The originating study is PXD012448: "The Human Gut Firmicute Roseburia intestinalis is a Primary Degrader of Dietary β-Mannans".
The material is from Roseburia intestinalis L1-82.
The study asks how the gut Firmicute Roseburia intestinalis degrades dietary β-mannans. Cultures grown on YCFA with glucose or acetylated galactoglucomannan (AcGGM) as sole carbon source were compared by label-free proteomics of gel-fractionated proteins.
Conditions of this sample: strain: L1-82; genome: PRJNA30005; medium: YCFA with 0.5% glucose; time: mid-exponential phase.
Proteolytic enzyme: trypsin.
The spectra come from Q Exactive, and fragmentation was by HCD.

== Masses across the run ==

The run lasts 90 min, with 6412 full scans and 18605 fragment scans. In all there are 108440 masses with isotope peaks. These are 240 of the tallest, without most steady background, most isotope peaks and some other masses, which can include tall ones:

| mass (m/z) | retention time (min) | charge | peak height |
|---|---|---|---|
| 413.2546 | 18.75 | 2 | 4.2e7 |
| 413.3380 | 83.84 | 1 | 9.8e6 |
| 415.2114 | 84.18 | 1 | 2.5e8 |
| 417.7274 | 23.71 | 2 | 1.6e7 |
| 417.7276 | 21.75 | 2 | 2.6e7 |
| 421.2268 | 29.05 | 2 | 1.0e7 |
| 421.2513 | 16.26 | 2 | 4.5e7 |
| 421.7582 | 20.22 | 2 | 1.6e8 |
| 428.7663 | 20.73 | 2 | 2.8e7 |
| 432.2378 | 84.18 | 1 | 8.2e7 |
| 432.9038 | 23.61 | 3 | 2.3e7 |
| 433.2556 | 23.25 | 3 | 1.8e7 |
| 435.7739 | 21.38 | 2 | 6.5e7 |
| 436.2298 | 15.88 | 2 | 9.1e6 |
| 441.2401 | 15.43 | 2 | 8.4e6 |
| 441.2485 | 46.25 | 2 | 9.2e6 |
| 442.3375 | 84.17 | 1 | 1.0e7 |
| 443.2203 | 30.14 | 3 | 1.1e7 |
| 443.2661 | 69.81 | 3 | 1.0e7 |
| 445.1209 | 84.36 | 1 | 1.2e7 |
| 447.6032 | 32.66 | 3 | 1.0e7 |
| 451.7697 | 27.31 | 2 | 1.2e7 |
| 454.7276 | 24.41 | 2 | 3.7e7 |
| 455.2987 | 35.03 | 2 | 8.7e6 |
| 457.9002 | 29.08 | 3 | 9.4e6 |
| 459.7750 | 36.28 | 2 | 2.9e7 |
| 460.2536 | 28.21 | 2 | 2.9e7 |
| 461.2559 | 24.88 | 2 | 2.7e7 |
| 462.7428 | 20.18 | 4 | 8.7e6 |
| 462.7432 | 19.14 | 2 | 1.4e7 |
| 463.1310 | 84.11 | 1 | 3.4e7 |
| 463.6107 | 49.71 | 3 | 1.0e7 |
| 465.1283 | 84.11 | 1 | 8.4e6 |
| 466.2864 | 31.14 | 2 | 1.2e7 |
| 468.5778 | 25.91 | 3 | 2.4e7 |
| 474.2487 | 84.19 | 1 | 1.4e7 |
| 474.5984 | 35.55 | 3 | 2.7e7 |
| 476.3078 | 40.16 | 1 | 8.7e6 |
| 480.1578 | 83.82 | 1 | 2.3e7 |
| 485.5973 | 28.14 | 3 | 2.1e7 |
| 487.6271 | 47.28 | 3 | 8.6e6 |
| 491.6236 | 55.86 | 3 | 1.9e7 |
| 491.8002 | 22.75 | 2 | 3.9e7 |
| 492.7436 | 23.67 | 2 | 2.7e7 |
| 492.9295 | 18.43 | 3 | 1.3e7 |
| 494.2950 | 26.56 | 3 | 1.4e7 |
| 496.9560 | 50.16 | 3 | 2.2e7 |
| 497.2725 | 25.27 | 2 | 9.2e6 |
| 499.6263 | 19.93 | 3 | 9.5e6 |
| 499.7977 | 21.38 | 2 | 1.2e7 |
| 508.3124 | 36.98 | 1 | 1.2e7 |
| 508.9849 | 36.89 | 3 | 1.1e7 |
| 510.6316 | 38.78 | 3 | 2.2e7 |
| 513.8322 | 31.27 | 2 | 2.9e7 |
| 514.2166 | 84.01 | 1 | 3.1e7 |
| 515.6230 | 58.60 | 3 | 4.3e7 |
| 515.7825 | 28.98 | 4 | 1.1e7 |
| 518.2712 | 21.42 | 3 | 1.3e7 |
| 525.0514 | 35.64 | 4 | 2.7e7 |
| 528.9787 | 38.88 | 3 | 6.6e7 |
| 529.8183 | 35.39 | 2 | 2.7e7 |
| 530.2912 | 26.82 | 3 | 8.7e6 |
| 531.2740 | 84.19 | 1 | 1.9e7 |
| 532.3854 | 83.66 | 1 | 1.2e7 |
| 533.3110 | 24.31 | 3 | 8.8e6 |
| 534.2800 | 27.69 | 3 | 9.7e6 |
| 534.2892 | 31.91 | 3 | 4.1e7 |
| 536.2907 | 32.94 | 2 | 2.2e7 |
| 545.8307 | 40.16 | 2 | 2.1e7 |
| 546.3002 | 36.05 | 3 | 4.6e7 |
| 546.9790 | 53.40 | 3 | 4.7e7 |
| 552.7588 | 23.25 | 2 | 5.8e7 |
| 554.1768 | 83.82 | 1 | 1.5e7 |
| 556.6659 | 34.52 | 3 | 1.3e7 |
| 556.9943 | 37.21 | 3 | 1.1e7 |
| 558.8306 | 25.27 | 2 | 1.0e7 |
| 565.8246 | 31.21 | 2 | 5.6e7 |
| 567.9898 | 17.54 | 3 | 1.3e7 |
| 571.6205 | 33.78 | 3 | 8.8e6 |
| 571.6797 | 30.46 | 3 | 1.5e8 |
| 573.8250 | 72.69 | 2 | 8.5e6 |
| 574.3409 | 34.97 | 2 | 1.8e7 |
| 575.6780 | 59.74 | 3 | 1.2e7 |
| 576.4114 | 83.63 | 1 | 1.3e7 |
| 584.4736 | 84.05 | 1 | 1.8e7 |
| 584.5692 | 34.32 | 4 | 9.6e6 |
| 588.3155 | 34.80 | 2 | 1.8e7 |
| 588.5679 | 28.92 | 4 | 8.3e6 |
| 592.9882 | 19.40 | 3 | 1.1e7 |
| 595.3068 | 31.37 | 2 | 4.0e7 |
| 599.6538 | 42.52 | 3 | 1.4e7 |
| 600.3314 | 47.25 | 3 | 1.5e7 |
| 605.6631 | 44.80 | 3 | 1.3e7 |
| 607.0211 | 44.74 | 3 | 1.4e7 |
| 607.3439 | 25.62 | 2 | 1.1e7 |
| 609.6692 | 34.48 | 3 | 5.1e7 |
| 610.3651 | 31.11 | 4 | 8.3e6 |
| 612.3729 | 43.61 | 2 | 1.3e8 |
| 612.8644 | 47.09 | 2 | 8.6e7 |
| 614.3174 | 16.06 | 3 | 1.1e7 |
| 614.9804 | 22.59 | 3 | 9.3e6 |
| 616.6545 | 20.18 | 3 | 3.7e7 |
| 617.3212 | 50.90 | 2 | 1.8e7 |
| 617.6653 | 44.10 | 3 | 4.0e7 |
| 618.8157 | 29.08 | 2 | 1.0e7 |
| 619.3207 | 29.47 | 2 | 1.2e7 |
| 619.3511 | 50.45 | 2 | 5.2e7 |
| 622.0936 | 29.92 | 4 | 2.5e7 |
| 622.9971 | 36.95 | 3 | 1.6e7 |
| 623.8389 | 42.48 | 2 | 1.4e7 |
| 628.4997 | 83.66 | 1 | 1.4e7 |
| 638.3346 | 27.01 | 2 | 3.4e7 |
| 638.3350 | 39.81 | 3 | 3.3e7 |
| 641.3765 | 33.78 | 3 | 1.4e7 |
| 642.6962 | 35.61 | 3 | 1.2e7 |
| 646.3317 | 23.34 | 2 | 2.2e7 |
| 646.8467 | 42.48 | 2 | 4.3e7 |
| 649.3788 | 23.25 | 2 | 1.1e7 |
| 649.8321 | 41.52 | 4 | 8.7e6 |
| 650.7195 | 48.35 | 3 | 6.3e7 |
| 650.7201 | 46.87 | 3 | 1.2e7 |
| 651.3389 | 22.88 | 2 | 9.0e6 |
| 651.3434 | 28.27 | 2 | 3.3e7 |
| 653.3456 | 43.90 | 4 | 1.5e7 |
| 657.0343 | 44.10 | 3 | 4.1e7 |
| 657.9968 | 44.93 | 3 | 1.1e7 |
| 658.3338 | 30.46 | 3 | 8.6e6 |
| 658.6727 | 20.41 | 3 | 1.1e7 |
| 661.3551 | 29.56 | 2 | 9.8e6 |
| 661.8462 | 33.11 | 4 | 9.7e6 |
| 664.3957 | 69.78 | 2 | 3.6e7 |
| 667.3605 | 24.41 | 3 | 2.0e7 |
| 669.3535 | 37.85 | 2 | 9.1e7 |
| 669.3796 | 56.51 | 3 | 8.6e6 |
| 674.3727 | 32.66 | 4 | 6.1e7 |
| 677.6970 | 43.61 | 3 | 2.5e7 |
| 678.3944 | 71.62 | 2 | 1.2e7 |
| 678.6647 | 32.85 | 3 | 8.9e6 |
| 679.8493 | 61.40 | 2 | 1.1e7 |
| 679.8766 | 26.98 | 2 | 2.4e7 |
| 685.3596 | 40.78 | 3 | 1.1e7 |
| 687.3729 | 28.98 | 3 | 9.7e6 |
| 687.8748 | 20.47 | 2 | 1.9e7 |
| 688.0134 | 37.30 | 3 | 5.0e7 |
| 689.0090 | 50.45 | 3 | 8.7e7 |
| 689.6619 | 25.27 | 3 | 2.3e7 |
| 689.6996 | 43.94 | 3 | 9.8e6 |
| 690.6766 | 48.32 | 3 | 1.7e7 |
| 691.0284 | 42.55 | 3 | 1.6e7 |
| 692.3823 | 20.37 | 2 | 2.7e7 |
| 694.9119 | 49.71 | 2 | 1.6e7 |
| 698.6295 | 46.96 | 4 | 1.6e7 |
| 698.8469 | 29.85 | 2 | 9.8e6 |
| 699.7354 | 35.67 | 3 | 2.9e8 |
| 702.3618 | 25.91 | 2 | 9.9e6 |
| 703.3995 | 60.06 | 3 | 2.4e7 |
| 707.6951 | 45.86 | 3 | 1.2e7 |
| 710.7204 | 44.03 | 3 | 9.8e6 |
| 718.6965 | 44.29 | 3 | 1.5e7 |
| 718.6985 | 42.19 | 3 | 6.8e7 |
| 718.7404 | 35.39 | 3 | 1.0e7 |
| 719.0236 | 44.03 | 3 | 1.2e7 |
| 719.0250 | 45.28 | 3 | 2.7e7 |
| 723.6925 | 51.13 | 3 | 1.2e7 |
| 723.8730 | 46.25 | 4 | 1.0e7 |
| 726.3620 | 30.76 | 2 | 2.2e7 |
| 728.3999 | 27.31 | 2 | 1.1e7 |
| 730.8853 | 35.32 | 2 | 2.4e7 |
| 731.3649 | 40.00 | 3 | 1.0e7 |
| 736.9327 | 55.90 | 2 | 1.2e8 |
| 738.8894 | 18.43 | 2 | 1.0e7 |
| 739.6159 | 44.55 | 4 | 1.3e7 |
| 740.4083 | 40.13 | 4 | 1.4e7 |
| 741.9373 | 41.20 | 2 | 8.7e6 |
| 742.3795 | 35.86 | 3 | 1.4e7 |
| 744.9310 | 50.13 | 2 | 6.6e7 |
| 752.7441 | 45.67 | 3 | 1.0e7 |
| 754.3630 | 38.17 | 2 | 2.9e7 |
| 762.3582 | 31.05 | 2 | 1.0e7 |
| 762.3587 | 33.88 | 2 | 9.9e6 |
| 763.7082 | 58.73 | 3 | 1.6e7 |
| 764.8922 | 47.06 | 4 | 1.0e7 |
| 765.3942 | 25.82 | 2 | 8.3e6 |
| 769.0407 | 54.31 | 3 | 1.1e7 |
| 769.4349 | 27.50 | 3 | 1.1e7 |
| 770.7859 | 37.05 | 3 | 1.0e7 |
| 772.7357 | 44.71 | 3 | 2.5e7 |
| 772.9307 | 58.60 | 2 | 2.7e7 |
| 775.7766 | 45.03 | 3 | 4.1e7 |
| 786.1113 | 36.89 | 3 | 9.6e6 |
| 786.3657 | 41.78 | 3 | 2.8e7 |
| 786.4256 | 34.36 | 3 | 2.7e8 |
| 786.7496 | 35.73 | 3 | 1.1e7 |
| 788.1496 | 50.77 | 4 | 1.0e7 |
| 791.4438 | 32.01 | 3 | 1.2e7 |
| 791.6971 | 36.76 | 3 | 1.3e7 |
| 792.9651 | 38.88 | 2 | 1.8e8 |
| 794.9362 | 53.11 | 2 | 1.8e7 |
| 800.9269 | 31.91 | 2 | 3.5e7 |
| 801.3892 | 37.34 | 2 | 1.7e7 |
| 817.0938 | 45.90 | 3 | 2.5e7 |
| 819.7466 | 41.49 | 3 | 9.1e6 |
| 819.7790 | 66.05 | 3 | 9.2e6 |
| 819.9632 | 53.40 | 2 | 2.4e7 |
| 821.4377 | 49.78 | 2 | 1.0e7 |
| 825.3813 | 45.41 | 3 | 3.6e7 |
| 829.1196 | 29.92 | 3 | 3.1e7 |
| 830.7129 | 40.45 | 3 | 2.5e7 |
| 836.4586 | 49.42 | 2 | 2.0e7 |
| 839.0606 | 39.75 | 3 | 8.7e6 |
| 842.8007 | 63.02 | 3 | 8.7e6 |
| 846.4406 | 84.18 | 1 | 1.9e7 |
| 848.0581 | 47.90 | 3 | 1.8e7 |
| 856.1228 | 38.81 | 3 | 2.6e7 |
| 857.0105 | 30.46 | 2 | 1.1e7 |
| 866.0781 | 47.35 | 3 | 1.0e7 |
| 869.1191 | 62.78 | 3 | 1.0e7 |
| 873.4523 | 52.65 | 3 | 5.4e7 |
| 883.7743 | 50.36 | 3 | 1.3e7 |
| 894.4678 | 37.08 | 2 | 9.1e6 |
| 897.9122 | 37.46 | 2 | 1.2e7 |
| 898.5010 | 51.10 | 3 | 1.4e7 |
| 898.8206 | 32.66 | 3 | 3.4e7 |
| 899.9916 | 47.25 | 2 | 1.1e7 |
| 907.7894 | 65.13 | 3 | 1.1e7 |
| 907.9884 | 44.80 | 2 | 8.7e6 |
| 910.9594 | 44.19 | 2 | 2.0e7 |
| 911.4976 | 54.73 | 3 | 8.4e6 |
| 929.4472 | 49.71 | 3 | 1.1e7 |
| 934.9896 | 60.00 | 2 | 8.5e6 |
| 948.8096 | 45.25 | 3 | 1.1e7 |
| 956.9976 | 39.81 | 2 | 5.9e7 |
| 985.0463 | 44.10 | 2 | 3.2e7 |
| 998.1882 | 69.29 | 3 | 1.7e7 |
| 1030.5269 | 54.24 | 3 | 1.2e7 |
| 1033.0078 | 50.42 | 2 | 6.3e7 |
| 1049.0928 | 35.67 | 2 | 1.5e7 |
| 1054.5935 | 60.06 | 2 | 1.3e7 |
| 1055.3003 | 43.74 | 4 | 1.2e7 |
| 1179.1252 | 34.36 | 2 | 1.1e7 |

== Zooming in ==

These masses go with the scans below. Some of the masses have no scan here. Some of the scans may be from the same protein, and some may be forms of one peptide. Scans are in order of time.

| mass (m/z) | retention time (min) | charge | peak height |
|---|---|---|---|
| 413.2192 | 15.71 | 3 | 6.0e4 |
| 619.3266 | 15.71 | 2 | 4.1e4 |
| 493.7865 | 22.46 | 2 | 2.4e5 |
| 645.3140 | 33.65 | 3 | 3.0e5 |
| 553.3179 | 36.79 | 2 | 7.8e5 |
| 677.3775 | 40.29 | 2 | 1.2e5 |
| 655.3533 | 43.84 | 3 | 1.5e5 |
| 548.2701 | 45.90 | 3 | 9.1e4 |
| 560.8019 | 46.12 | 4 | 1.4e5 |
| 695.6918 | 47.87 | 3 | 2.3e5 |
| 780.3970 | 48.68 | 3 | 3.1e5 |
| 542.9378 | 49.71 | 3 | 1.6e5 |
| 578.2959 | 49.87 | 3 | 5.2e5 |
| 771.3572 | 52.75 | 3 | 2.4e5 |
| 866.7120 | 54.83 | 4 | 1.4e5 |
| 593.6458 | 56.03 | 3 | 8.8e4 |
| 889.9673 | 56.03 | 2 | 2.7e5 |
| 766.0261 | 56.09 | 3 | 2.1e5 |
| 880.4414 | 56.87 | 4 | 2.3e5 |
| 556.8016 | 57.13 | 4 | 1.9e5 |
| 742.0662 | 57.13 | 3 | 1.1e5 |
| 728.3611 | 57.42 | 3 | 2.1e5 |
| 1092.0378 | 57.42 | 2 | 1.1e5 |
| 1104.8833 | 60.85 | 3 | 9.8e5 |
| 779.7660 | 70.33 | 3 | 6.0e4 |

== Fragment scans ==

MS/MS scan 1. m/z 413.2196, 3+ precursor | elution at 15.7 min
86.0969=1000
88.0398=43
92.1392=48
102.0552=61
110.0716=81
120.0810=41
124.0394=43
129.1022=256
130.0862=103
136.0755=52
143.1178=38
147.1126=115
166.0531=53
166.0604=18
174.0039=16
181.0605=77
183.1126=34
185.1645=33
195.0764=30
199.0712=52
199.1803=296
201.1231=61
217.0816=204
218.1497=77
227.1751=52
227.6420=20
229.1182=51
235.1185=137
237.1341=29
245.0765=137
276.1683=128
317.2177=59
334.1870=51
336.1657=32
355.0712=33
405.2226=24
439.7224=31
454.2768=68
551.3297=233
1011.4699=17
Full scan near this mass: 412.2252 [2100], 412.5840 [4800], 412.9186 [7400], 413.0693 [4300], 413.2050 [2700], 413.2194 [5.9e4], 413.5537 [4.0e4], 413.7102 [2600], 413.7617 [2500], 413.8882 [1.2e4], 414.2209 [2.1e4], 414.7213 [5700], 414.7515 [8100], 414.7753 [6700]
Assigned peaks:
- 147.1126: y_1 +K
- 218.1497: y_2 +A
- 317.2177: y_3 +V
- 454.2768: y_4 +H
- 227.6420: y_4 2+
- 551.3297: y_5 +P
- 276.1683: y_5 2+
- 1011.4699: y_9
- 227.1751: b_2 +LL
- 129.1022: y_1-H2O
- 130.0862: y_1-NH3
- 201.1231: y_2-NH3
- 439.7224: y_8-H2O 2+
- 199.1803: a_2
- 199.0712: int TD-H2O
- 217.0816: int TD
- 229.1182: int LD
- 235.1185: int PH
- 237.1341: int HV
- 245.0765: int DE
- 334.1870: int PHV
- 405.2226: int PHVA
- 86.0969: imm L/I
- 88.0398: imm D
- 102.0552: imm E
- 110.0716: imm H
Peptide: LLDETDPHVAK
ID confidence: 0.99
Source protein: Radical SAM domain protein (ROSINTL182_05212, C7G5Q4)

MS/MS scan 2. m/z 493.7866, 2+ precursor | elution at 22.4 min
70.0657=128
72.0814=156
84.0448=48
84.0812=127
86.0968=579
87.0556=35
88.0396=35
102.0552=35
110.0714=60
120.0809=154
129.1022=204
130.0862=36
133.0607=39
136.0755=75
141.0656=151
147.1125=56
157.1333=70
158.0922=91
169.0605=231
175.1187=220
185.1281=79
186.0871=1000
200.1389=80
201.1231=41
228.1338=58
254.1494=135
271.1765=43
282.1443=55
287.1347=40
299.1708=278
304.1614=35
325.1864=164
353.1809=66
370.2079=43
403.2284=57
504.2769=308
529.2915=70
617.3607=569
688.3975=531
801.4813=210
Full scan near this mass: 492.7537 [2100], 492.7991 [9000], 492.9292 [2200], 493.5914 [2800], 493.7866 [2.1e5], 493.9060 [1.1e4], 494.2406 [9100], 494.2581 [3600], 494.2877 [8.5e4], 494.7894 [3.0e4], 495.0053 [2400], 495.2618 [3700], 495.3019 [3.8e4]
Assigned peaks:
- 175.1187: y_1 +R
- 304.1614: y_2 +E
- 403.2284: y_3 +V
- 504.2769: y_4 +T
- 617.3607: y_5 +L
- 688.3975: y_6 +A
- 801.4813: y_7 +L
- 186.0871: b_2 +AN
- 299.1708: b_3 +L
- 370.2079: b_4 +A
- 287.1347: y_2-NH3
- 169.0605: b_2-NH3
- 282.1443: b_3-NH3
- 353.1809: b_4-NH3
- 158.0922: a_2
- 271.1765: a_3
- 157.1333: int LA-CO
- 185.1281: int LA
- 200.1389: int NL-CO
- 201.1231: int TV
- 228.1338: int NL
- 72.0814: imm V
- 84.0448: imm E-H2O
- 86.0968: imm L/I
- 87.0556: imm N
- 102.0552: imm E
Peptide: ANLALTVER
ID confidence: 0.99
Source protein: Radical SAM domain protein (ROSINTL182_05212, C7G5Q4)

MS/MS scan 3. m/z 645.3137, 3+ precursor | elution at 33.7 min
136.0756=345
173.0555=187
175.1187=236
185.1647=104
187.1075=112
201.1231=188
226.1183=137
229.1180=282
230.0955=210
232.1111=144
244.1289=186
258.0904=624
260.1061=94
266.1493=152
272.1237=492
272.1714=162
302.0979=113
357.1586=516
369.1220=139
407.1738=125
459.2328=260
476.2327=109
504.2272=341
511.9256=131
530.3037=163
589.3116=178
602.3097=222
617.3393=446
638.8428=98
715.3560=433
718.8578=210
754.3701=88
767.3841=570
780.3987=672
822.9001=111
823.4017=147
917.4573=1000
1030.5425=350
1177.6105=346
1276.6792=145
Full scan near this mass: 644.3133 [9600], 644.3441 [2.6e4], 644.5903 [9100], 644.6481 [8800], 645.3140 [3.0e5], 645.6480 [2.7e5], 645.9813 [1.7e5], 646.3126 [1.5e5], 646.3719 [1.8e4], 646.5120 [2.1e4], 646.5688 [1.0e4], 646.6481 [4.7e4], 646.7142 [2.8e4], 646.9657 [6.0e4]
Assigned peaks:
- 175.1187: y_1 +R
- 530.3037: y_5
- 617.3393: y_6 +S
- 780.3987: y_7 +Y
- 917.4573: y_8 +H
- 459.2328: y_8 2+
- 1030.5425: y_9 +I
- 1177.6105: y_10 +F
- 589.3116: y_10 2+
- 1276.6792: y_11 +V
- 638.8428: y_11 2+
- 718.8578: y_12 2+ +C[Carbamidomethyl]
- 767.3841: y_13 2+ +P
- 173.0555: b_2 +GD
- 272.1237: b_3 +V
- 822.9001: y_14-H2O 2+
- 244.1289: a_3
- 201.1231: int VE-CO
- 229.1180: int VE
- 230.0955: int PC[Carbamidomethyl]-CO
- 232.1111: int C[Carbamidomethyl]V-CO
- 258.0904: int PC[Carbamidomethyl]
- 260.1061: int C[Carbamidomethyl]V
- 357.1586: int PC[Carbamidomethyl]V
- 407.1738: int C[Carbamidomethyl]VF
- 504.2272: int PC[Carbamidomethyl]VF
- 754.3701: int PC[Carbamidomethyl]VFIH
- 136.0756: imm Y
- 823.4017: y_14-H2O 2+ isotope
Peptide: GDVEPC[Carbamidomethyl]VFIHYSGANIR
ID confidence: 0.99
Source protein: Radical SAM domain protein (ROSINTL182_05212, C7G5Q4)

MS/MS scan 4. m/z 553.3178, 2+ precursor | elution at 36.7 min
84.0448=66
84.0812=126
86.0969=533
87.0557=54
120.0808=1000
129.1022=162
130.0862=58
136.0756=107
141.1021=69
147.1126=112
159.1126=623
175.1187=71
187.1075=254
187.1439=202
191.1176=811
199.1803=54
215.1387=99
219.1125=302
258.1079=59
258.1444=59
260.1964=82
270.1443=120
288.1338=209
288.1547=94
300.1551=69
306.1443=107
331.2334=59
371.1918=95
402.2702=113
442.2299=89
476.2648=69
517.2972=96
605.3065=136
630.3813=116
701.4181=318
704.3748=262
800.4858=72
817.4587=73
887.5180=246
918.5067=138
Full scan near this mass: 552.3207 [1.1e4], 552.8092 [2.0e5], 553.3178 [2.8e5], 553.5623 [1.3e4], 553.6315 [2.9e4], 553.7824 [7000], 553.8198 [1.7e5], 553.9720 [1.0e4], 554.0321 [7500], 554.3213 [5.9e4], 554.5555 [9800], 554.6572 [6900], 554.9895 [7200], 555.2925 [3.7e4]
Assigned peaks:
- 147.1126: y_1 +K
- 260.1964: y_2 +L
- 331.2334: y_3 +A
- 402.2702: y_4 +A
- 517.2972: y_5 +D
- 630.3813: y_6 +I
- 701.4181: y_7 +A
- 800.4858: y_8 +V
- 887.5180: y_9 +S
- 219.1125: b_2 +AF
- 306.1443: b_3 +S
- 129.1022: y_1-H2O
- 130.0862: y_1-NH3
- 288.1338: b_3-H2O
- 191.1176: a_2
- 159.1126: int SV-CO
- 187.1075: int SV
- 258.1079: int DAA
- 258.1444: int SVA
- 300.1551: int AID
- 371.1918: int AIDA
- 84.0812: imm K-NH3
- 86.0969: imm L/I
- 120.0808: imm F
Peptide: AFSVAIDAALK
ID confidence: 0.99
Source protein: Radical SAM domain protein (ROSINTL182_05212, C7G5Q4)

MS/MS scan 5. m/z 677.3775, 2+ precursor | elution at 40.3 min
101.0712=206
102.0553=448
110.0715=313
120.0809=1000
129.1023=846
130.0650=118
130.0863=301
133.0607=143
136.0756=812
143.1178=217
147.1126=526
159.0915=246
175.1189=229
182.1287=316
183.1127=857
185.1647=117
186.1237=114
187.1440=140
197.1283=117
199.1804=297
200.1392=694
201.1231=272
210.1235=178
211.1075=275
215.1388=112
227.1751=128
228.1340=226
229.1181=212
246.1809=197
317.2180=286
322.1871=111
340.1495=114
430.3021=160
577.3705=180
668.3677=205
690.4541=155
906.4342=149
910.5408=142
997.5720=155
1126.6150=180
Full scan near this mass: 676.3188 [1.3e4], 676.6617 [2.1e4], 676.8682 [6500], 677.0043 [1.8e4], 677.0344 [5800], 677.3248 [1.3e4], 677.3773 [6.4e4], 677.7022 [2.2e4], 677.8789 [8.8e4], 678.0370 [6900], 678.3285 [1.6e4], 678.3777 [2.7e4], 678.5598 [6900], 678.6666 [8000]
Assigned peaks:
- 147.1126: y_1 +K
- 246.1809: y_2 +V
- 317.2180: y_3 +A
- 430.3021: y_4 +I
- 577.3705: y_5 +F
- 690.4541: y_6 +L
- 910.5408: y_8 +GY
- 997.5720: y_9 +S
- 1126.6150: y_10 +E
- 228.1340: b_2 +QV
- 129.1023: y_1-H2O
- 130.0863: y_1-NH3
- 210.1235: b_2-H2O
- 211.1075: b_2-NH3
- 340.1495: b_3-NH3
- 906.4342: b_8-H2O
- 101.0712: a_1
- 200.1392: a_2
- 668.3677: prec-H2O 2+
- 201.1231: int VE-CO
- 229.1181: int VE
- 102.0553: imm E
- 120.0809: imm F
- 136.0756: imm Y
Peptide: QVESGYLFIAVK
ID confidence: 0.99
Source protein: UDP-N-acetylmuramoyl-tripeptide--D-alanyl-D-alanine ligase (murF, C7G8P7)

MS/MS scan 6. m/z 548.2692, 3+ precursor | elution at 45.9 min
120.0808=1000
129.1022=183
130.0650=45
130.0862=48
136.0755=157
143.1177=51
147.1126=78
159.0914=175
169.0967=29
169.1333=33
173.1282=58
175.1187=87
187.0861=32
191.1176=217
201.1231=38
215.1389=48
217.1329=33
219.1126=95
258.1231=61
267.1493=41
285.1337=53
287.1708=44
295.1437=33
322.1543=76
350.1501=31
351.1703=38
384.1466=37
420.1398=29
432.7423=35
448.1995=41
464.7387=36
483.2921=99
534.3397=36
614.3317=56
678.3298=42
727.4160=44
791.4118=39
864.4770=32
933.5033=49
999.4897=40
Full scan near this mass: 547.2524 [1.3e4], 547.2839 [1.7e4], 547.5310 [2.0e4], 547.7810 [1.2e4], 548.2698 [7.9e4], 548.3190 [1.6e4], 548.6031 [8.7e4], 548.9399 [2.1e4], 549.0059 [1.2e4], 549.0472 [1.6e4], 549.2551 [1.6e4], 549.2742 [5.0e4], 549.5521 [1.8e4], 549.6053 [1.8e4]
Assigned peaks:
- 147.1126: y_1 +K
- 351.1703: y_3 +GM[Oxidation]
- 678.3298: y_6 +MPV
- 791.4118: y_7 +L
- 464.7387: y_8 2+ +H
- 219.1126: b_2 +FA
- 129.1022: y_1-H2O
- 130.0862: y_1-NH3
- 287.1708: y_3-CH4SO
- 483.2921: y_5-CH4SO
- 614.3317: y_6-CH4SO
- 727.4160: y_7-CH4SO
- 864.4770: y_8-CH4SO
- 432.7423: y_8-CH4SO 2+
- 191.1176: a_2
- 258.1231: int AW
- 285.1337: int FH
- 322.1543: int WY-CO
- 350.1501: int WY
- 448.1995: int YFH
- 120.0808: imm F
- 136.0755: imm Y
- 159.0914: imm W
Peptide: FAWYFHLMPVGM[Oxidation]K
ID confidence: 0.90
Other contenders: FAWYFHLM[Oxidation]PVGMK, probability 0.10
The site of the modification is ambiguous.
Source protein: Radical SAM domain protein (ROSINTL182_05212, C7G5Q4)

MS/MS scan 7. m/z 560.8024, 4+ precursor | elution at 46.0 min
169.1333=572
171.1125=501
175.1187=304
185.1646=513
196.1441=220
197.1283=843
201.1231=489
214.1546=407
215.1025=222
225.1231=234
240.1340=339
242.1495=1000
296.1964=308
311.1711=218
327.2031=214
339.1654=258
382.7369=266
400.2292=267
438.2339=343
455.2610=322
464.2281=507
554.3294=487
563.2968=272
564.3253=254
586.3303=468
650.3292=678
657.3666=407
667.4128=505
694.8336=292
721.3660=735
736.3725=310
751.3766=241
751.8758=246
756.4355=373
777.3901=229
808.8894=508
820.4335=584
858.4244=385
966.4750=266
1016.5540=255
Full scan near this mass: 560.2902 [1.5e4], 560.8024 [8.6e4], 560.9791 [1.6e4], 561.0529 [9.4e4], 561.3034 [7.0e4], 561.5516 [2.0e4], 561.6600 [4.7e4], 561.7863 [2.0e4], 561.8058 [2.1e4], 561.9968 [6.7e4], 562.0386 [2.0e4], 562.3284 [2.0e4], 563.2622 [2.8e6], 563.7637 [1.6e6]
Assigned peaks:
- 564.3253: y_4
- 736.3725: y_6 +GD
- 694.8336: y_11 2+
- 751.3766: y_12 2+ +L
- 808.8894: y_13 2+ +D
- 858.4244: y_14 2+ +V
- 171.1125: b_2 +GL
- 966.4750: y_8-CH4SO
- 751.8758: y_12 2+ isotope
Peptide: GLLQIVDLTEKFM[Oxidation]GDNFRK
ID confidence: 0.90
Source protein: Radical SAM domain protein (ROSINTL182_05212, C7G5Q4)

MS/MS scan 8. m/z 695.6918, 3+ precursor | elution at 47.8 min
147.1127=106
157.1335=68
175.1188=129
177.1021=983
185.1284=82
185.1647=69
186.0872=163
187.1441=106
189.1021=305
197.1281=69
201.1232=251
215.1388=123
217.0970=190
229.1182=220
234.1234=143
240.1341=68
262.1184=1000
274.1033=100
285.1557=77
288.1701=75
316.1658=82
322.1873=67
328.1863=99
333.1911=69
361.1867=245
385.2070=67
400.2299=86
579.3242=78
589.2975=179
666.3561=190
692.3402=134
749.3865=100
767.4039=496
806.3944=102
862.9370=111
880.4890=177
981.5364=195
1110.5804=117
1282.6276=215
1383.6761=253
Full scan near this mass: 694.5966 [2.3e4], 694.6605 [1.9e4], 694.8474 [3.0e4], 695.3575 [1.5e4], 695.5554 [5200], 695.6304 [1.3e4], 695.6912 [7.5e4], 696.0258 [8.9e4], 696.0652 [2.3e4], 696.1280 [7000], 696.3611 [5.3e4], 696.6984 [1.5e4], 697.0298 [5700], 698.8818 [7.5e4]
Assigned peaks:
- 147.1127: y_1 +K
- 1383.6761: y_11
- 692.3402: y_11 2+
- 806.3944: y_13 2+ +ID
- 862.9370: y_14 2+ +I
- 361.1867: b_3 +NVF
- 333.1911: a_3
Peptide: NVFIIDDSLFNRTSC[Carbamidomethyl]RK
ID confidence: 0.85
Source protein: Transposase (DW927_19870, A0A3R6GM07)

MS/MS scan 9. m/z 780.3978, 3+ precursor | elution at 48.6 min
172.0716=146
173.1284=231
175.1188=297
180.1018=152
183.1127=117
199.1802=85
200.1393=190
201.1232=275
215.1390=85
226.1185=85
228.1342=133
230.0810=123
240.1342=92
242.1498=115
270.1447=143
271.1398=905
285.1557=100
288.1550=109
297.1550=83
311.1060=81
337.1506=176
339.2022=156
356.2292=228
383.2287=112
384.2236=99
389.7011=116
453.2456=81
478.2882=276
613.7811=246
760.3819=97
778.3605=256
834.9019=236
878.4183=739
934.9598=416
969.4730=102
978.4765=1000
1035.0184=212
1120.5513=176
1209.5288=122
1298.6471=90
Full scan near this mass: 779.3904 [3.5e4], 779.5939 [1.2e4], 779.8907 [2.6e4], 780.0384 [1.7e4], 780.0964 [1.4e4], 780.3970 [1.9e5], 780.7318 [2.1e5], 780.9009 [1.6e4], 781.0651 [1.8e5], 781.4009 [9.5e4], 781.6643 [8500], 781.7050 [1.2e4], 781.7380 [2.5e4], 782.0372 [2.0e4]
Assigned peaks:
- 175.1188: y_1 +R
- 478.2882: y_3 +FR
- 389.7011: y_6 2+ +AND
- 613.7811: y_10 2+
- 778.3605: y_13 2+ +SLE
- 834.9019: y_14 2+ +I
- 878.4183: y_15 2+ +S
- 934.9598: y_16 2+ +L
- 978.4765: y_17 2+ +S
- 1035.0184: y_18 2+ +L
- 1120.5513: y_20 2+ +GN
- 271.1398: b_3 +VGN
- 384.2236: b_4 +L
- 288.1550: y_4-H2O 2+
- 760.3819: y_6-H2O
- 1209.5288: y_10-NH3
- 969.4730: y_17-H2O 2+
- 453.2456: b_5-H2O
- 356.2292: a_4
- 172.0716: int GN
- 173.1284: int LS-CO
- 183.1127: int LS-H2O
- 200.1393: int NL-CO
- 201.1232: int LS
- 228.1342: int NL
- 285.1557: int GNL
Peptide: VGNLSLSISLEGFEDANDFRR
ID confidence: 0.99
Source protein: Radical SAM domain protein (ROSINTL182_05212, C7G5Q4)

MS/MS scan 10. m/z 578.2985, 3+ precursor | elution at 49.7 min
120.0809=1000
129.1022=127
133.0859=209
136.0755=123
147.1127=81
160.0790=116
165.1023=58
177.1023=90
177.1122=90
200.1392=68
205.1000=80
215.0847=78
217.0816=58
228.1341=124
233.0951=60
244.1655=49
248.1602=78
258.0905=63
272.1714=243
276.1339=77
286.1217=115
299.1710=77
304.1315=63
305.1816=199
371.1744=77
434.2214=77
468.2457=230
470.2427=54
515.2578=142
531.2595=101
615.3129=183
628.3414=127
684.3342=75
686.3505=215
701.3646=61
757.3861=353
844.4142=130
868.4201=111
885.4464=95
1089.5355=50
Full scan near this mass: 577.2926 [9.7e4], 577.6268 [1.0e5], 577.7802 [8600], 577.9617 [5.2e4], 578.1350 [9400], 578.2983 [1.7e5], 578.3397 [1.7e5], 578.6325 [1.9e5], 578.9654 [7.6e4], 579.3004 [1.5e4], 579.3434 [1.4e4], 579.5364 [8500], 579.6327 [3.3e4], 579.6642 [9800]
Assigned peaks:
- 147.1127: y_1 +K
- 248.1602: y_2 +T
- 305.1816: y_3 +G
- 468.2457: y_4 +Y
- 615.3129: y_5 +F
- 686.3505: y_6 +A
- 757.3861: y_7 +A
- 885.4464: y_8 +Q
- 1089.5355: y_10 +GF
- 233.0951: b_2 +MT
- 304.1315: b_3 +A
- 531.2595: b_5 +LN
- 701.3646: b_7 +LG
- 129.1022: y_1-H2O
- 868.4201: y_8-NH3
- 434.2214: y_8-H2O 2+
- 215.0847: b_2-H2O
- 286.1217: b_3-H2O
- 684.3342: b_7-NH3
- 205.1000: a_2
- 276.1339: a_3
- 200.1392: int LN-CO
- 228.1341: int LN
- 299.1710: int ALN
- 120.0809: imm F
- 136.0755: imm Y
Peptide: MTALNLGFQAAFYGTK
ID confidence: 0.99
Source protein: Radical SAM domain protein (ROSINTL182_05212, C7G5Q4)

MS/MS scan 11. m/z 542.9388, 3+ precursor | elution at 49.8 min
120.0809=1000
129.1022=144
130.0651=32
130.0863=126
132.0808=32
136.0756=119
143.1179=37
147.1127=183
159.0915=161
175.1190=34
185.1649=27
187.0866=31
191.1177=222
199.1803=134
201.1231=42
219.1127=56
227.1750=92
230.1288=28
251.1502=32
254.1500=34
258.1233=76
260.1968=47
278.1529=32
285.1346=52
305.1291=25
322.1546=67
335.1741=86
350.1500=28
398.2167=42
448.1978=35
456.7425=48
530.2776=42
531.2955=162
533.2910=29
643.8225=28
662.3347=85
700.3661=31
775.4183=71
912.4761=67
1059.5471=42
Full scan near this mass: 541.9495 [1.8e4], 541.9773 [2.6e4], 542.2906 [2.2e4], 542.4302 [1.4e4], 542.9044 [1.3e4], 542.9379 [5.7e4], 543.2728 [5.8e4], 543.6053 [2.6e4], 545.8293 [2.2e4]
Against scan 6, this peptide measures about 15.99 Da lighter. The peaks in common include that scan's b_2 and y_1. Shifted by that mass, divided by the ion's charge: that scan's y_3 to 335.1741, y_6 to 662.3347, y_7 to 775.4183, y_8 2+ to 456.7425.
Assigned peaks:
- 147.1127: y_1 +K
- 278.1529: y_2 +M
- 335.1741: y_3 +G
- 531.2955: y_5 +PV
- 662.3347: y_6 +M
- 775.4183: y_7 +L
- 912.4761: y_8 +H
- 456.7425: y_8 2+
- 1059.5471: y_9 +F
- 530.2776: y_9 2+
- 219.1127: b_2 +FA
- 129.1022: y_1-H2O
- 130.0863: y_1-NH3
- 191.1177: a_2
- 230.1288: int AW-CO
- 251.1502: int HL
- 254.1500: int PVG
- 258.1233: int AW
- 285.1346: int FH
- 322.1546: int WY-CO
- 350.1500: int WY
- 398.2167: int FHL
- 448.1978: int YFH
- 120.0809: imm F
- 136.0756: imm Y
- 159.0915: imm W
Peptide: FAWYFHLMPVGMK
ID confidence: 0.99
Source protein: Radical SAM domain protein (ROSINTL182_05212, C7G5Q4)

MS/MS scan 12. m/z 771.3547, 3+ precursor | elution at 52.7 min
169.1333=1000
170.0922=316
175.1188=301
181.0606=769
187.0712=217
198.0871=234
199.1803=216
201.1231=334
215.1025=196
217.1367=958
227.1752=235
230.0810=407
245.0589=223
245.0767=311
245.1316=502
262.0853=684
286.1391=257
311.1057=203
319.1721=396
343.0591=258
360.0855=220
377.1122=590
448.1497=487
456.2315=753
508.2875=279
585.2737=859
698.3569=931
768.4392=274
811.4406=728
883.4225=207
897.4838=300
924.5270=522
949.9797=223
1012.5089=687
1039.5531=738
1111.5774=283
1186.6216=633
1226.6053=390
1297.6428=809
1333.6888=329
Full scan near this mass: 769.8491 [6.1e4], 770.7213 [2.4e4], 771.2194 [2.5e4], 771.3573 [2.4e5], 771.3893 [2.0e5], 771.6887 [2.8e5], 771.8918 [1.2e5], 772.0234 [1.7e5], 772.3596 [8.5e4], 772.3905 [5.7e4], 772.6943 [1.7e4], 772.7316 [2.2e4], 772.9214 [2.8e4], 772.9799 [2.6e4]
Assigned peaks:
- 175.1188: y_1 +R
- 319.1721: y_3 +GS
- 456.2315: y_4 +H
- 585.2737: y_5 +E
- 698.3569: y_6 +I
- 811.4406: y_7 +L
- 924.5270: y_8 +L
- 1039.5531: y_9 +D
- 1186.6216: y_10 +F
- 1333.6888: y_11 +F
- 883.4225: y_15 2+
- 262.0853: b_2 +NM[Oxidation]
- 377.1122: b_3 +D
- 448.1497: b_4 +A
- 198.0871: b_2-CH4SO
- 245.0589: b_2-NH3
- 360.0855: b_3-NH3
- 187.0712: int DA
- 199.1803: int LL-CO
- 201.1231: int VT
- 227.1752: int LL
- 245.0767: int DE
- 286.1391: int DAV
Peptide: NM[Oxidation]DAVTSDEFFDLLIEHGSR
ID confidence: 0.99
Source protein: Radical SAM domain protein (ROSINTL182_05212, C7G5Q4)

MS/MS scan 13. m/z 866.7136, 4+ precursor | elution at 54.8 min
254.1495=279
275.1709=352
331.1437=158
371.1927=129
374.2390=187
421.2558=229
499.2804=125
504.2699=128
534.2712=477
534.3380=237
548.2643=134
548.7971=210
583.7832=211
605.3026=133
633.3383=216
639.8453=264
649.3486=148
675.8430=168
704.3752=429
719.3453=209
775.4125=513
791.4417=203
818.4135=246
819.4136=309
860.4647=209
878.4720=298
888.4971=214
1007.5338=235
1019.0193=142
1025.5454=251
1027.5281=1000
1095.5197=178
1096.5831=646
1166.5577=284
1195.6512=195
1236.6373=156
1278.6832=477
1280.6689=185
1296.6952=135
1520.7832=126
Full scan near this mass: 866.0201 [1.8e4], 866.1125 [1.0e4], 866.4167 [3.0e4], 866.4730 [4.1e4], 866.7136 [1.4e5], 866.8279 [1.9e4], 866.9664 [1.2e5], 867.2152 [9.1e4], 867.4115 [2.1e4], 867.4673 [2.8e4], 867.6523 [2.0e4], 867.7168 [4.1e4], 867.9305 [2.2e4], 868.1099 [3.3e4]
Assigned peaks:
- 275.1709: y_3 +AGK
- 374.2390: y_4 +V
- 534.2712: y_5 +C[Carbamidomethyl]
- 633.3383: y_6 +V
- 704.3752: y_7 +A
- 775.4125: y_8 +A
- 888.4971: y_9 +L
- 1236.6373: y_12 +YNA
- 1027.5281: y_20 2+
- 421.2558: b_4
- 534.3380: b_5 +I
- 791.4417: b_8 +GAE
- 878.4720: b_9 +S
- 1025.5454: b_10 +F
- 1096.5831: b_11 +A
- 548.7971: b_11 2+
- 1195.6512: b_12 +V
- 1296.6952: b_13 +T
- 1007.5338: b_20 2+
- 1019.0193: y_20-NH3 2+
- 860.4647: b_9-H2O
- 504.2699: b_10-H2O 2+
- 1278.6832: b_13-H2O
- 639.8453: b_13-H2O 2+
- 331.1437: int AVC[Carbamidomethyl]
- 371.1927: int IGAE
- 605.3026: int PIAGEH
Peptide: AVIHIGAESFAVTIPIAGEHNVYNALAAVC[Carbamidomethyl]VAGK isolated at M+1
ID confidence: 0.99
Source protein: UDP-N-acetylmuramoyl-tripeptide--D-alanyl-D-alanine ligase (murF, C7G8P7)

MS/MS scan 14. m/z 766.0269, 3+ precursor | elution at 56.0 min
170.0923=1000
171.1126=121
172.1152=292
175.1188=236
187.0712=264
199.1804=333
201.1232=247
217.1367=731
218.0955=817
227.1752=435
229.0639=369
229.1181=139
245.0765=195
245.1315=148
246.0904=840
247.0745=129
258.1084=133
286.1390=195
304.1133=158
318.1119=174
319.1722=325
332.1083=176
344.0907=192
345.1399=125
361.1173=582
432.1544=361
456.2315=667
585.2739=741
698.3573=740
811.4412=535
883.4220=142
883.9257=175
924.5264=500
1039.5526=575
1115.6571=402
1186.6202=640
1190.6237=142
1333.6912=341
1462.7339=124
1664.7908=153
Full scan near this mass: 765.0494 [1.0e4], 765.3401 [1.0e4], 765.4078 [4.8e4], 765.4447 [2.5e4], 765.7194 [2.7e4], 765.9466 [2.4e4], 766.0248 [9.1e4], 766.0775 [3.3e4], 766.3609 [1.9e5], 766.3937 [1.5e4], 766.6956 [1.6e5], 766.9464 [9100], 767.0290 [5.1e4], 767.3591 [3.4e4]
Relative to scan 12, the neutral mass is about 15.98 Da lighter. Shared peaks include that scan's y_5, y_6, y_7, y_8, y_9, y_10, y_11 and y_15 2+.
Assigned peaks:
- 175.1188: y_1 +R
- 319.1722: y_3 +GS
- 456.2315: y_4 +H
- 585.2739: y_5 +E
- 698.3573: y_6 +I
- 811.4412: y_7 +L
- 924.5264: y_8 +L
- 1039.5526: y_9 +D
- 1186.6202: y_10 +F
- 1333.6912: y_11 +F
- 1462.7339: y_12 +E
- 1664.7908: y_14 +SD
- 883.4220: y_15 2+ +T
- 246.0904: b_2 +NM
- 361.1173: b_3 +D
- 432.1544: b_4 +A
- 229.0639: b_2-NH3
- 344.0907: b_3-NH3
- 218.0955: a_2
- 171.1126: int AV
- 187.0712: int DA
- 199.1804: int LL-CO
- 201.1232: int VT
- 227.1752: int LL
- 229.1181: int DL
- 245.0765: int DE
- 247.0745: int MD
- 286.1390: int DAV
- 304.1133: int TSD
- 318.1119: int MDA
- 332.1083: int SDE
- 883.9257: y_15 2+ isotope
Peptide: NMDAVTSDEFFDLLIEHGSR
ID confidence: 0.99
Source protein: Radical SAM domain protein (ROSINTL182_05212, C7G5Q4)

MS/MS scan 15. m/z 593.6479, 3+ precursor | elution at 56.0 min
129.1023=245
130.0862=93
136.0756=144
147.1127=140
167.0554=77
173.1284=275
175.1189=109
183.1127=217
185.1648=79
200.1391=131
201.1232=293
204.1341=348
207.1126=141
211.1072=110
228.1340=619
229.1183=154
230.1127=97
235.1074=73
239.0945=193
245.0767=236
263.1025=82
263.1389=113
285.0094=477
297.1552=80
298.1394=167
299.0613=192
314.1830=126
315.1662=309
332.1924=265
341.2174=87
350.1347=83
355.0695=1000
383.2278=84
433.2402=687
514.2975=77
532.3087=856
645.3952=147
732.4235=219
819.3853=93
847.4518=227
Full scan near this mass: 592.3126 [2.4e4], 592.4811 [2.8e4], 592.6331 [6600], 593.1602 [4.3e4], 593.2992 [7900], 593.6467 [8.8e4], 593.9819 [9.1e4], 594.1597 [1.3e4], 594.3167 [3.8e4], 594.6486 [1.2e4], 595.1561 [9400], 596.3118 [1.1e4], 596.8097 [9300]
Assigned peaks:
- 147.1127: y_1 +K
- 204.1341: y_2 +G
- 332.1924: y_3 +Q
- 433.2402: y_4 +T
- 532.3087: y_5 +V
- 645.3952: y_6 +I
- 732.4235: y_7 +S
- 847.4518: y_8 +D
- 228.1340: b_2 +LN
- 341.2174: b_3 +L
- 819.3853: b_7
- 129.1023: y_1-H2O
- 130.0862: y_1-NH3
- 314.1830: y_3-H2O
- 315.1662: y_3-NH3
- 514.2975: y_5-H2O
- 211.1072: b_2-NH3
- 200.1391: a_2
- 173.1284: int LS-CO
- 183.1127: int LS-H2O
- 201.1232: int LS
- 207.1126: int SF-CO
- 229.1183: int LD
- 230.1127: int TQ
- 235.1074: int SF
- 245.0767: int DE
- 263.1025: int FD
- 350.1347: int SFD
Peptide: LNLSFDELDSIVTQGK
ID confidence: 0.99
Source protein: Radical SAM domain protein (ROSINTL182_05212, C7G5Q4)

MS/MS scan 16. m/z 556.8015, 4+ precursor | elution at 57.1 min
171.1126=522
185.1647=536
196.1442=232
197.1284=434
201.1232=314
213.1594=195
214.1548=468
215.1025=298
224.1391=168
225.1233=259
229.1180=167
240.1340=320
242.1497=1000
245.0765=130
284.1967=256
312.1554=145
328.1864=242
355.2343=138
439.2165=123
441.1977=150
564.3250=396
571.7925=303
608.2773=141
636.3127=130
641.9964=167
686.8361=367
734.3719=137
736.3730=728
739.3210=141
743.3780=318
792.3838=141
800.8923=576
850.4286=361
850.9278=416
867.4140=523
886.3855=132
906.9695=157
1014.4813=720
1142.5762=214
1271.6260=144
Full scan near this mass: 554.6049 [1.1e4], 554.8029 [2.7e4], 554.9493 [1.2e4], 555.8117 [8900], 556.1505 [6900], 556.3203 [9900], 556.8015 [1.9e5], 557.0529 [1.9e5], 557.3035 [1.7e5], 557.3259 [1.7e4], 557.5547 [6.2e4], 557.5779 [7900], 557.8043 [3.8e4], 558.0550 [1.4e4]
Against scan 7, the neutral mass is about 16.00 Da lighter. The peaks in common include that scan's b_2, y_4 and y_6. Moved by the same mass, divided by the ion's charge: that scan's y_11 2+ to 686.8361, y_12 2+ to 743.3780, y_13 2+ to 800.8923, y_14 2+ to 850.4286.
Assigned peaks:
- 564.3250: y_4
- 736.3730: y_6 +GD
- 867.4140: y_7 +M
- 1014.4813: y_8 +F
- 1142.5762: y_9 +K
- 571.7925: y_9 2+
- 1271.6260: y_10 +E
- 636.3127: y_10 2+
- 686.8361: y_11 2+ +T
- 743.3780: y_12 2+ +L
- 800.8923: y_13 2+ +D
- 850.4286: y_14 2+ +V
- 906.9695: y_15 2+ +I
- 171.1126: b_2 +GL
- 284.1967: b_3 +L
- 734.3719: y_12-H2O 2+
- 792.3838: y_13-NH3 2+
- 185.1647: int IV-CO
- 201.1232: int DL-CO
- 213.1594: int IV
- 214.1548: int LQ-CO
- 215.1025: int VD
- 229.1180: int DL
- 242.1497: int LQ
- 328.1864: int IVD
- 355.2343: int LLQ
- 850.9278: y_14 2+ isotope
Peptide: GLLQIVDLTEKFMGDNFRK
ID confidence: 0.99
Source protein: Radical SAM domain protein (ROSINTL182_05212, C7G5Q4)

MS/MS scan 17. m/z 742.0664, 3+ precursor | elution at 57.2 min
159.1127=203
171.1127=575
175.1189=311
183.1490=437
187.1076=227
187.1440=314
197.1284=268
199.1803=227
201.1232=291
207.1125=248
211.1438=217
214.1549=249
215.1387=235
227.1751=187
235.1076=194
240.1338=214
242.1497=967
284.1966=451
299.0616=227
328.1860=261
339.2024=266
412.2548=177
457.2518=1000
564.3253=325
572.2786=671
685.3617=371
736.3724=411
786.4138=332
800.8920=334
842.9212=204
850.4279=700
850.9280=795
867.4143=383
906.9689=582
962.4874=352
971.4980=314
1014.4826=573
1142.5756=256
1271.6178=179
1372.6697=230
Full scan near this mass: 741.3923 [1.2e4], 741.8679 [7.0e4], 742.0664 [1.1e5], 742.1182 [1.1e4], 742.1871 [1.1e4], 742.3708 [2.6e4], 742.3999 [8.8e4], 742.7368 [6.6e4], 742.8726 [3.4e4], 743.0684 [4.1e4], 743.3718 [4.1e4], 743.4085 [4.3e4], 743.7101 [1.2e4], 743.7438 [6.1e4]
Same neutral mass as scan 16, at another charge and at about the same time. Shared peaks include scan 16's y_6, y_7, y_8, y_9, y_10, y_13 2+, y_14 2+ and y_15 2+.
Assigned peaks:
- 564.3253: y_4
- 736.3724: y_6 +GD
- 867.4143: y_7 +M
- 1014.4826: y_8 +F
- 1142.5756: y_9 +K
- 1271.6178: y_10 +E
- 1372.6697: y_11 +T
- 800.8920: y_13 2+ +DL
- 850.4279: y_14 2+ +V
- 906.9689: y_15 2+ +I
- 685.3617: y_17 3+ +LQ
- 171.1127: b_2 +GL
- 284.1966: b_3 +L
- 412.2548: b_4 +Q
- 962.4874: y_16-NH3 2+
- 328.1860: int IVD
- 850.9280: y_14 2+ isotope
Peptide: GLLQIVDLTEKFMGDNFRK
ID confidence: 0.99
Source protein: Radical SAM domain protein (ROSINTL182_05212, C7G5Q4)

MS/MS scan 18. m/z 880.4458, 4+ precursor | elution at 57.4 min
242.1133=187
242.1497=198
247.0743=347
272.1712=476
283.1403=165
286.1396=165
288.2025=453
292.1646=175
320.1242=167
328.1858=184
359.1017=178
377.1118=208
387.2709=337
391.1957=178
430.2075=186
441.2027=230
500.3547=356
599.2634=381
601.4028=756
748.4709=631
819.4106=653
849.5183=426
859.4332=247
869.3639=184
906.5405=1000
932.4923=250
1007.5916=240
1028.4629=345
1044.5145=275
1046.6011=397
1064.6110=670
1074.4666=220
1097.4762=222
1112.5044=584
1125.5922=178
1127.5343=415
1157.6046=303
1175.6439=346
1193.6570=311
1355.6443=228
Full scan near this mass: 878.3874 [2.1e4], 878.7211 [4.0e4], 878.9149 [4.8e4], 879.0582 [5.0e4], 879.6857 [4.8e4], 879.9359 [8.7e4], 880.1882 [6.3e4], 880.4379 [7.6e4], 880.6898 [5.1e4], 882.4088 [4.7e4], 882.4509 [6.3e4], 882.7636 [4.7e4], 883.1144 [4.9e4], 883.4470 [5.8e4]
Assigned peaks: no ion series assigned
Peptide: none found
Some peaks fit a peptide that may have been co-isolated: KYC[Carbamidomethyl]FPNAFVLDYKEEFGDVEGTGTFTLVLR (4+, m/z 879.69): y_2 288.2025, b_2 292.1646, y_3 387.2709, y_4 500.3547, b_4 599.2634, y_5 601.4028, y_6 748.4709, y_7 849.5183, y_8 906.5405, y_9 1007.5916, b_8 1028.4629, y_10 1064.6110, b_9 1127.5343, y_11 1193.6570, b_11 1355.6443

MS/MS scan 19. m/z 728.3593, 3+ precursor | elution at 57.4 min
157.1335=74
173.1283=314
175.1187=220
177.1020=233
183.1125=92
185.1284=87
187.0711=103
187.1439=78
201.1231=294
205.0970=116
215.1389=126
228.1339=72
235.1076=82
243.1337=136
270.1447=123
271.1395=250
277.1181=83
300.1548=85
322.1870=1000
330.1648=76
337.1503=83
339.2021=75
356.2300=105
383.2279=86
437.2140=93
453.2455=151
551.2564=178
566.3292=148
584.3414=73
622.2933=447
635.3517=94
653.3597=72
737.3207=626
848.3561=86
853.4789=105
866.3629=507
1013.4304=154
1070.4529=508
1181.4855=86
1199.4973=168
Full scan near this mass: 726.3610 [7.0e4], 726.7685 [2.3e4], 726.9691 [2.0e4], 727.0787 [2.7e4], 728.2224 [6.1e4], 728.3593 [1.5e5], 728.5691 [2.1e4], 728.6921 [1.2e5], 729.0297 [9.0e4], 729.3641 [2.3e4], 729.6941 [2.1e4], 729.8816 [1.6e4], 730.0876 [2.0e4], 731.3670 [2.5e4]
Assigned peaks:
- 175.1187: y_1 +R
- 322.1870: y_2 +F
- 437.2140: y_3 +D
- 551.2564: y_4 +N
- 622.2933: y_5 +A
- 737.3207: y_6 +D
- 866.3629: y_7 +E
- 1013.4304: y_8 +F
- 1070.4529: y_9 +G
- 1199.4973: y_10 +E
- 271.1395: b_3 +VGN
- 584.3414: b_6 +LSL
- 848.3561: y_7-H2O
- 1181.4855: y_10-H2O
- 453.2455: b_5-H2O
- 566.3292: b_6-H2O
- 653.3597: b_7-H2O
- 853.4789: b_9-H2O
- 173.1283: int LS-CO
- 177.1020: int GF-CO
- 183.1125: int LS-H2O
- 187.0711: int EG
- 201.1231: int LS
- 205.0970: int GF
- 215.1389: int LE-CO
- 228.1339: int NL
- 243.1337: int LE
- 277.1181: int FE
- 300.1548: int LEG
- 330.1648: int SLE
Peptide: VGNLSLSISLEGFEDANDFR
ID confidence: 0.99
Source protein: Radical SAM domain protein (ROSINTL182_05212, C7G5Q4)

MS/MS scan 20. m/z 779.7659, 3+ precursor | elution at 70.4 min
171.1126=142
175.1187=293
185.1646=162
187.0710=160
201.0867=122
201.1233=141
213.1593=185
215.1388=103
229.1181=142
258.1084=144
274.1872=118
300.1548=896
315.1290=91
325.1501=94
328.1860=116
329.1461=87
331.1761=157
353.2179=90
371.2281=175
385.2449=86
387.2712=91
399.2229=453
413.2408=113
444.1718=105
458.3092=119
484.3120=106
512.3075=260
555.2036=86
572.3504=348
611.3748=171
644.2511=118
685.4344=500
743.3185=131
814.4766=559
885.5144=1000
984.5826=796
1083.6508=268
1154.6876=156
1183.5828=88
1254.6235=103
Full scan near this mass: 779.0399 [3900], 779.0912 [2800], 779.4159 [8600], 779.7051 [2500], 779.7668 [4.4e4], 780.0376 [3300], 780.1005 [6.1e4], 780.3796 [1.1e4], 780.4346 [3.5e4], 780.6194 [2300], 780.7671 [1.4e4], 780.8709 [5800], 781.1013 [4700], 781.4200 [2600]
Assigned peaks:
- 175.1187: y_1 +R
- 274.1872: y_2 +V
- 387.2712: y_3 +L
- 458.3092: y_4 +A
- 572.3504: y_5 +N
- 685.4344: y_6 +I
- 814.4766: y_7 +E
- 885.5144: y_8 +A
- 984.5826: y_9 +V
- 1083.6508: y_10 +V
- 1154.6876: y_11 +A
- 187.0710: b_2 +AD
- 300.1548: b_3 +L
- 399.2229: b_4 +V
- 512.3075: b_5 +L
- 611.3748: b_6 +V
- 1183.5828: b_11
- 1254.6235: b_12 +A
- 371.2281: a_4
- 484.3120: a_5
- 171.1126: int AV
- 185.1646: int LV-CO
- 201.0867: int EA
- 201.1233: int DL-CO
- 213.1593: int LV
- 229.1181: int DL
- 258.1084: int EQ
- 315.1290: int GEQ
- 328.1860: int DLV
- 329.1461: int QEA
- 413.2408: int VAEI
- 444.1718: int EGEQ
Peptide: ADLVLVEGEQEAVVAEINALVR
ID confidence: 0.99
Source protein: Threonylcarbamoyl-AMP synthase (ywlC, C7G5G6)

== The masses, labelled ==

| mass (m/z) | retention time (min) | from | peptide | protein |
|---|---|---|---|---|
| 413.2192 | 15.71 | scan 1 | LLDETDPHVAK | Radical SAM domain protein (C7G5Q4) |
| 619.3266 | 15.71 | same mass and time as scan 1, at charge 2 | LLDETDPHVAK | Radical SAM domain protein (C7G5Q4) |
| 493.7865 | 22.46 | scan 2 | ANLALTVER | Radical SAM domain protein (C7G5Q4) |
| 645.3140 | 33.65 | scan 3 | GDVEPC[Carbamidomethyl]VFIHYSGANIR | Radical SAM domain protein (C7G5Q4) |
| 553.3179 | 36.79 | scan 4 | AFSVAIDAALK | Radical SAM domain protein (C7G5Q4) |
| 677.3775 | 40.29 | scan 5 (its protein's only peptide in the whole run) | QVESGYLFIAVK | murF (rests on one peptide) |
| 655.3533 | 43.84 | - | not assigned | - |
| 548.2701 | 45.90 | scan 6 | FAWYFHLMPVGM[Oxidation]K (site uncertain) | Radical SAM domain protein (C7G5Q4) |
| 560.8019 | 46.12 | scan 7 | GLLQIVDLTEKFM[Oxidation]GDNFRK | Radical SAM domain protein (C7G5Q4) |
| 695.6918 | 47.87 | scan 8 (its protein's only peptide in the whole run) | NVFIIDDSLFNRTSC[Carbamidomethyl]RK | Transposase (A0A3R6GM07) (rests on one peptide) |
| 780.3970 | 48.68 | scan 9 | VGNLSLSISLEGFEDANDFRR | Radical SAM domain protein (C7G5Q4) |
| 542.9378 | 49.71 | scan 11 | FAWYFHLMPVGMK | Radical SAM domain protein (C7G5Q4) |
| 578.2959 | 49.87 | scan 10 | MTALNLGFQAAFYGTK | Radical SAM domain protein (C7G5Q4) |
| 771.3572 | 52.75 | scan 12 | NM[Oxidation]DAVTSDEFFDLLIEHGSR | Radical SAM domain protein (C7G5Q4) |
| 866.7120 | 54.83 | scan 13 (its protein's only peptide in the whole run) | AVIHIGAESFAVTIPIAGEHNVYNALAAVC[Carbamidomethyl]VAGK isolated at M+1 | murF (rests on one peptide) |
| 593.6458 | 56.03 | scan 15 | LNLSFDELDSIVTQGK | Radical SAM domain protein (C7G5Q4) |
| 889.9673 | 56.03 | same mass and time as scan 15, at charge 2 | LNLSFDELDSIVTQGK | Radical SAM domain protein (C7G5Q4) |
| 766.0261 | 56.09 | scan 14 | NMDAVTSDEFFDLLIEHGSR | Radical SAM domain protein (C7G5Q4) |
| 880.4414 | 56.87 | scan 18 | not assigned | - |
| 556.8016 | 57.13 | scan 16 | GLLQIVDLTEKFMGDNFRK | Radical SAM domain protein (C7G5Q4) |
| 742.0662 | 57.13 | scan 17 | GLLQIVDLTEKFMGDNFRK | Radical SAM domain protein (C7G5Q4) |
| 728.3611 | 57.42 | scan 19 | VGNLSLSISLEGFEDANDFR | Radical SAM domain protein (C7G5Q4) |
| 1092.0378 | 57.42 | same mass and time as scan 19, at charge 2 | VGNLSLSISLEGFEDANDFR | Radical SAM domain protein (C7G5Q4) |
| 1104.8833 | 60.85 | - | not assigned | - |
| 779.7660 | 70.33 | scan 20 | ADLVLVEGEQEAVVAEINALVR | ywlC |

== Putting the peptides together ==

- Scans 1, 2, 3, 4, 6, 7, 9, 10, 11, 12, 14, 15, 16, 17 and 19: 11 peptides of Radical SAM domain protein (ROSINTL182_05212, C7G5Q4). These scans cover residues 11-19, 21-31, 40-58, 82-108, 149-164, 217-237, 269-301 and 361-377 of its 474 residues.
- Scans 5 and 13: 2 peptides of UDP-N-acetylmuramoyl-tripeptide--D-alanyl-D-alanine ligase (murF, C7G8P7). These scans cover residues 37-48 and 281-314 of its 470 residues.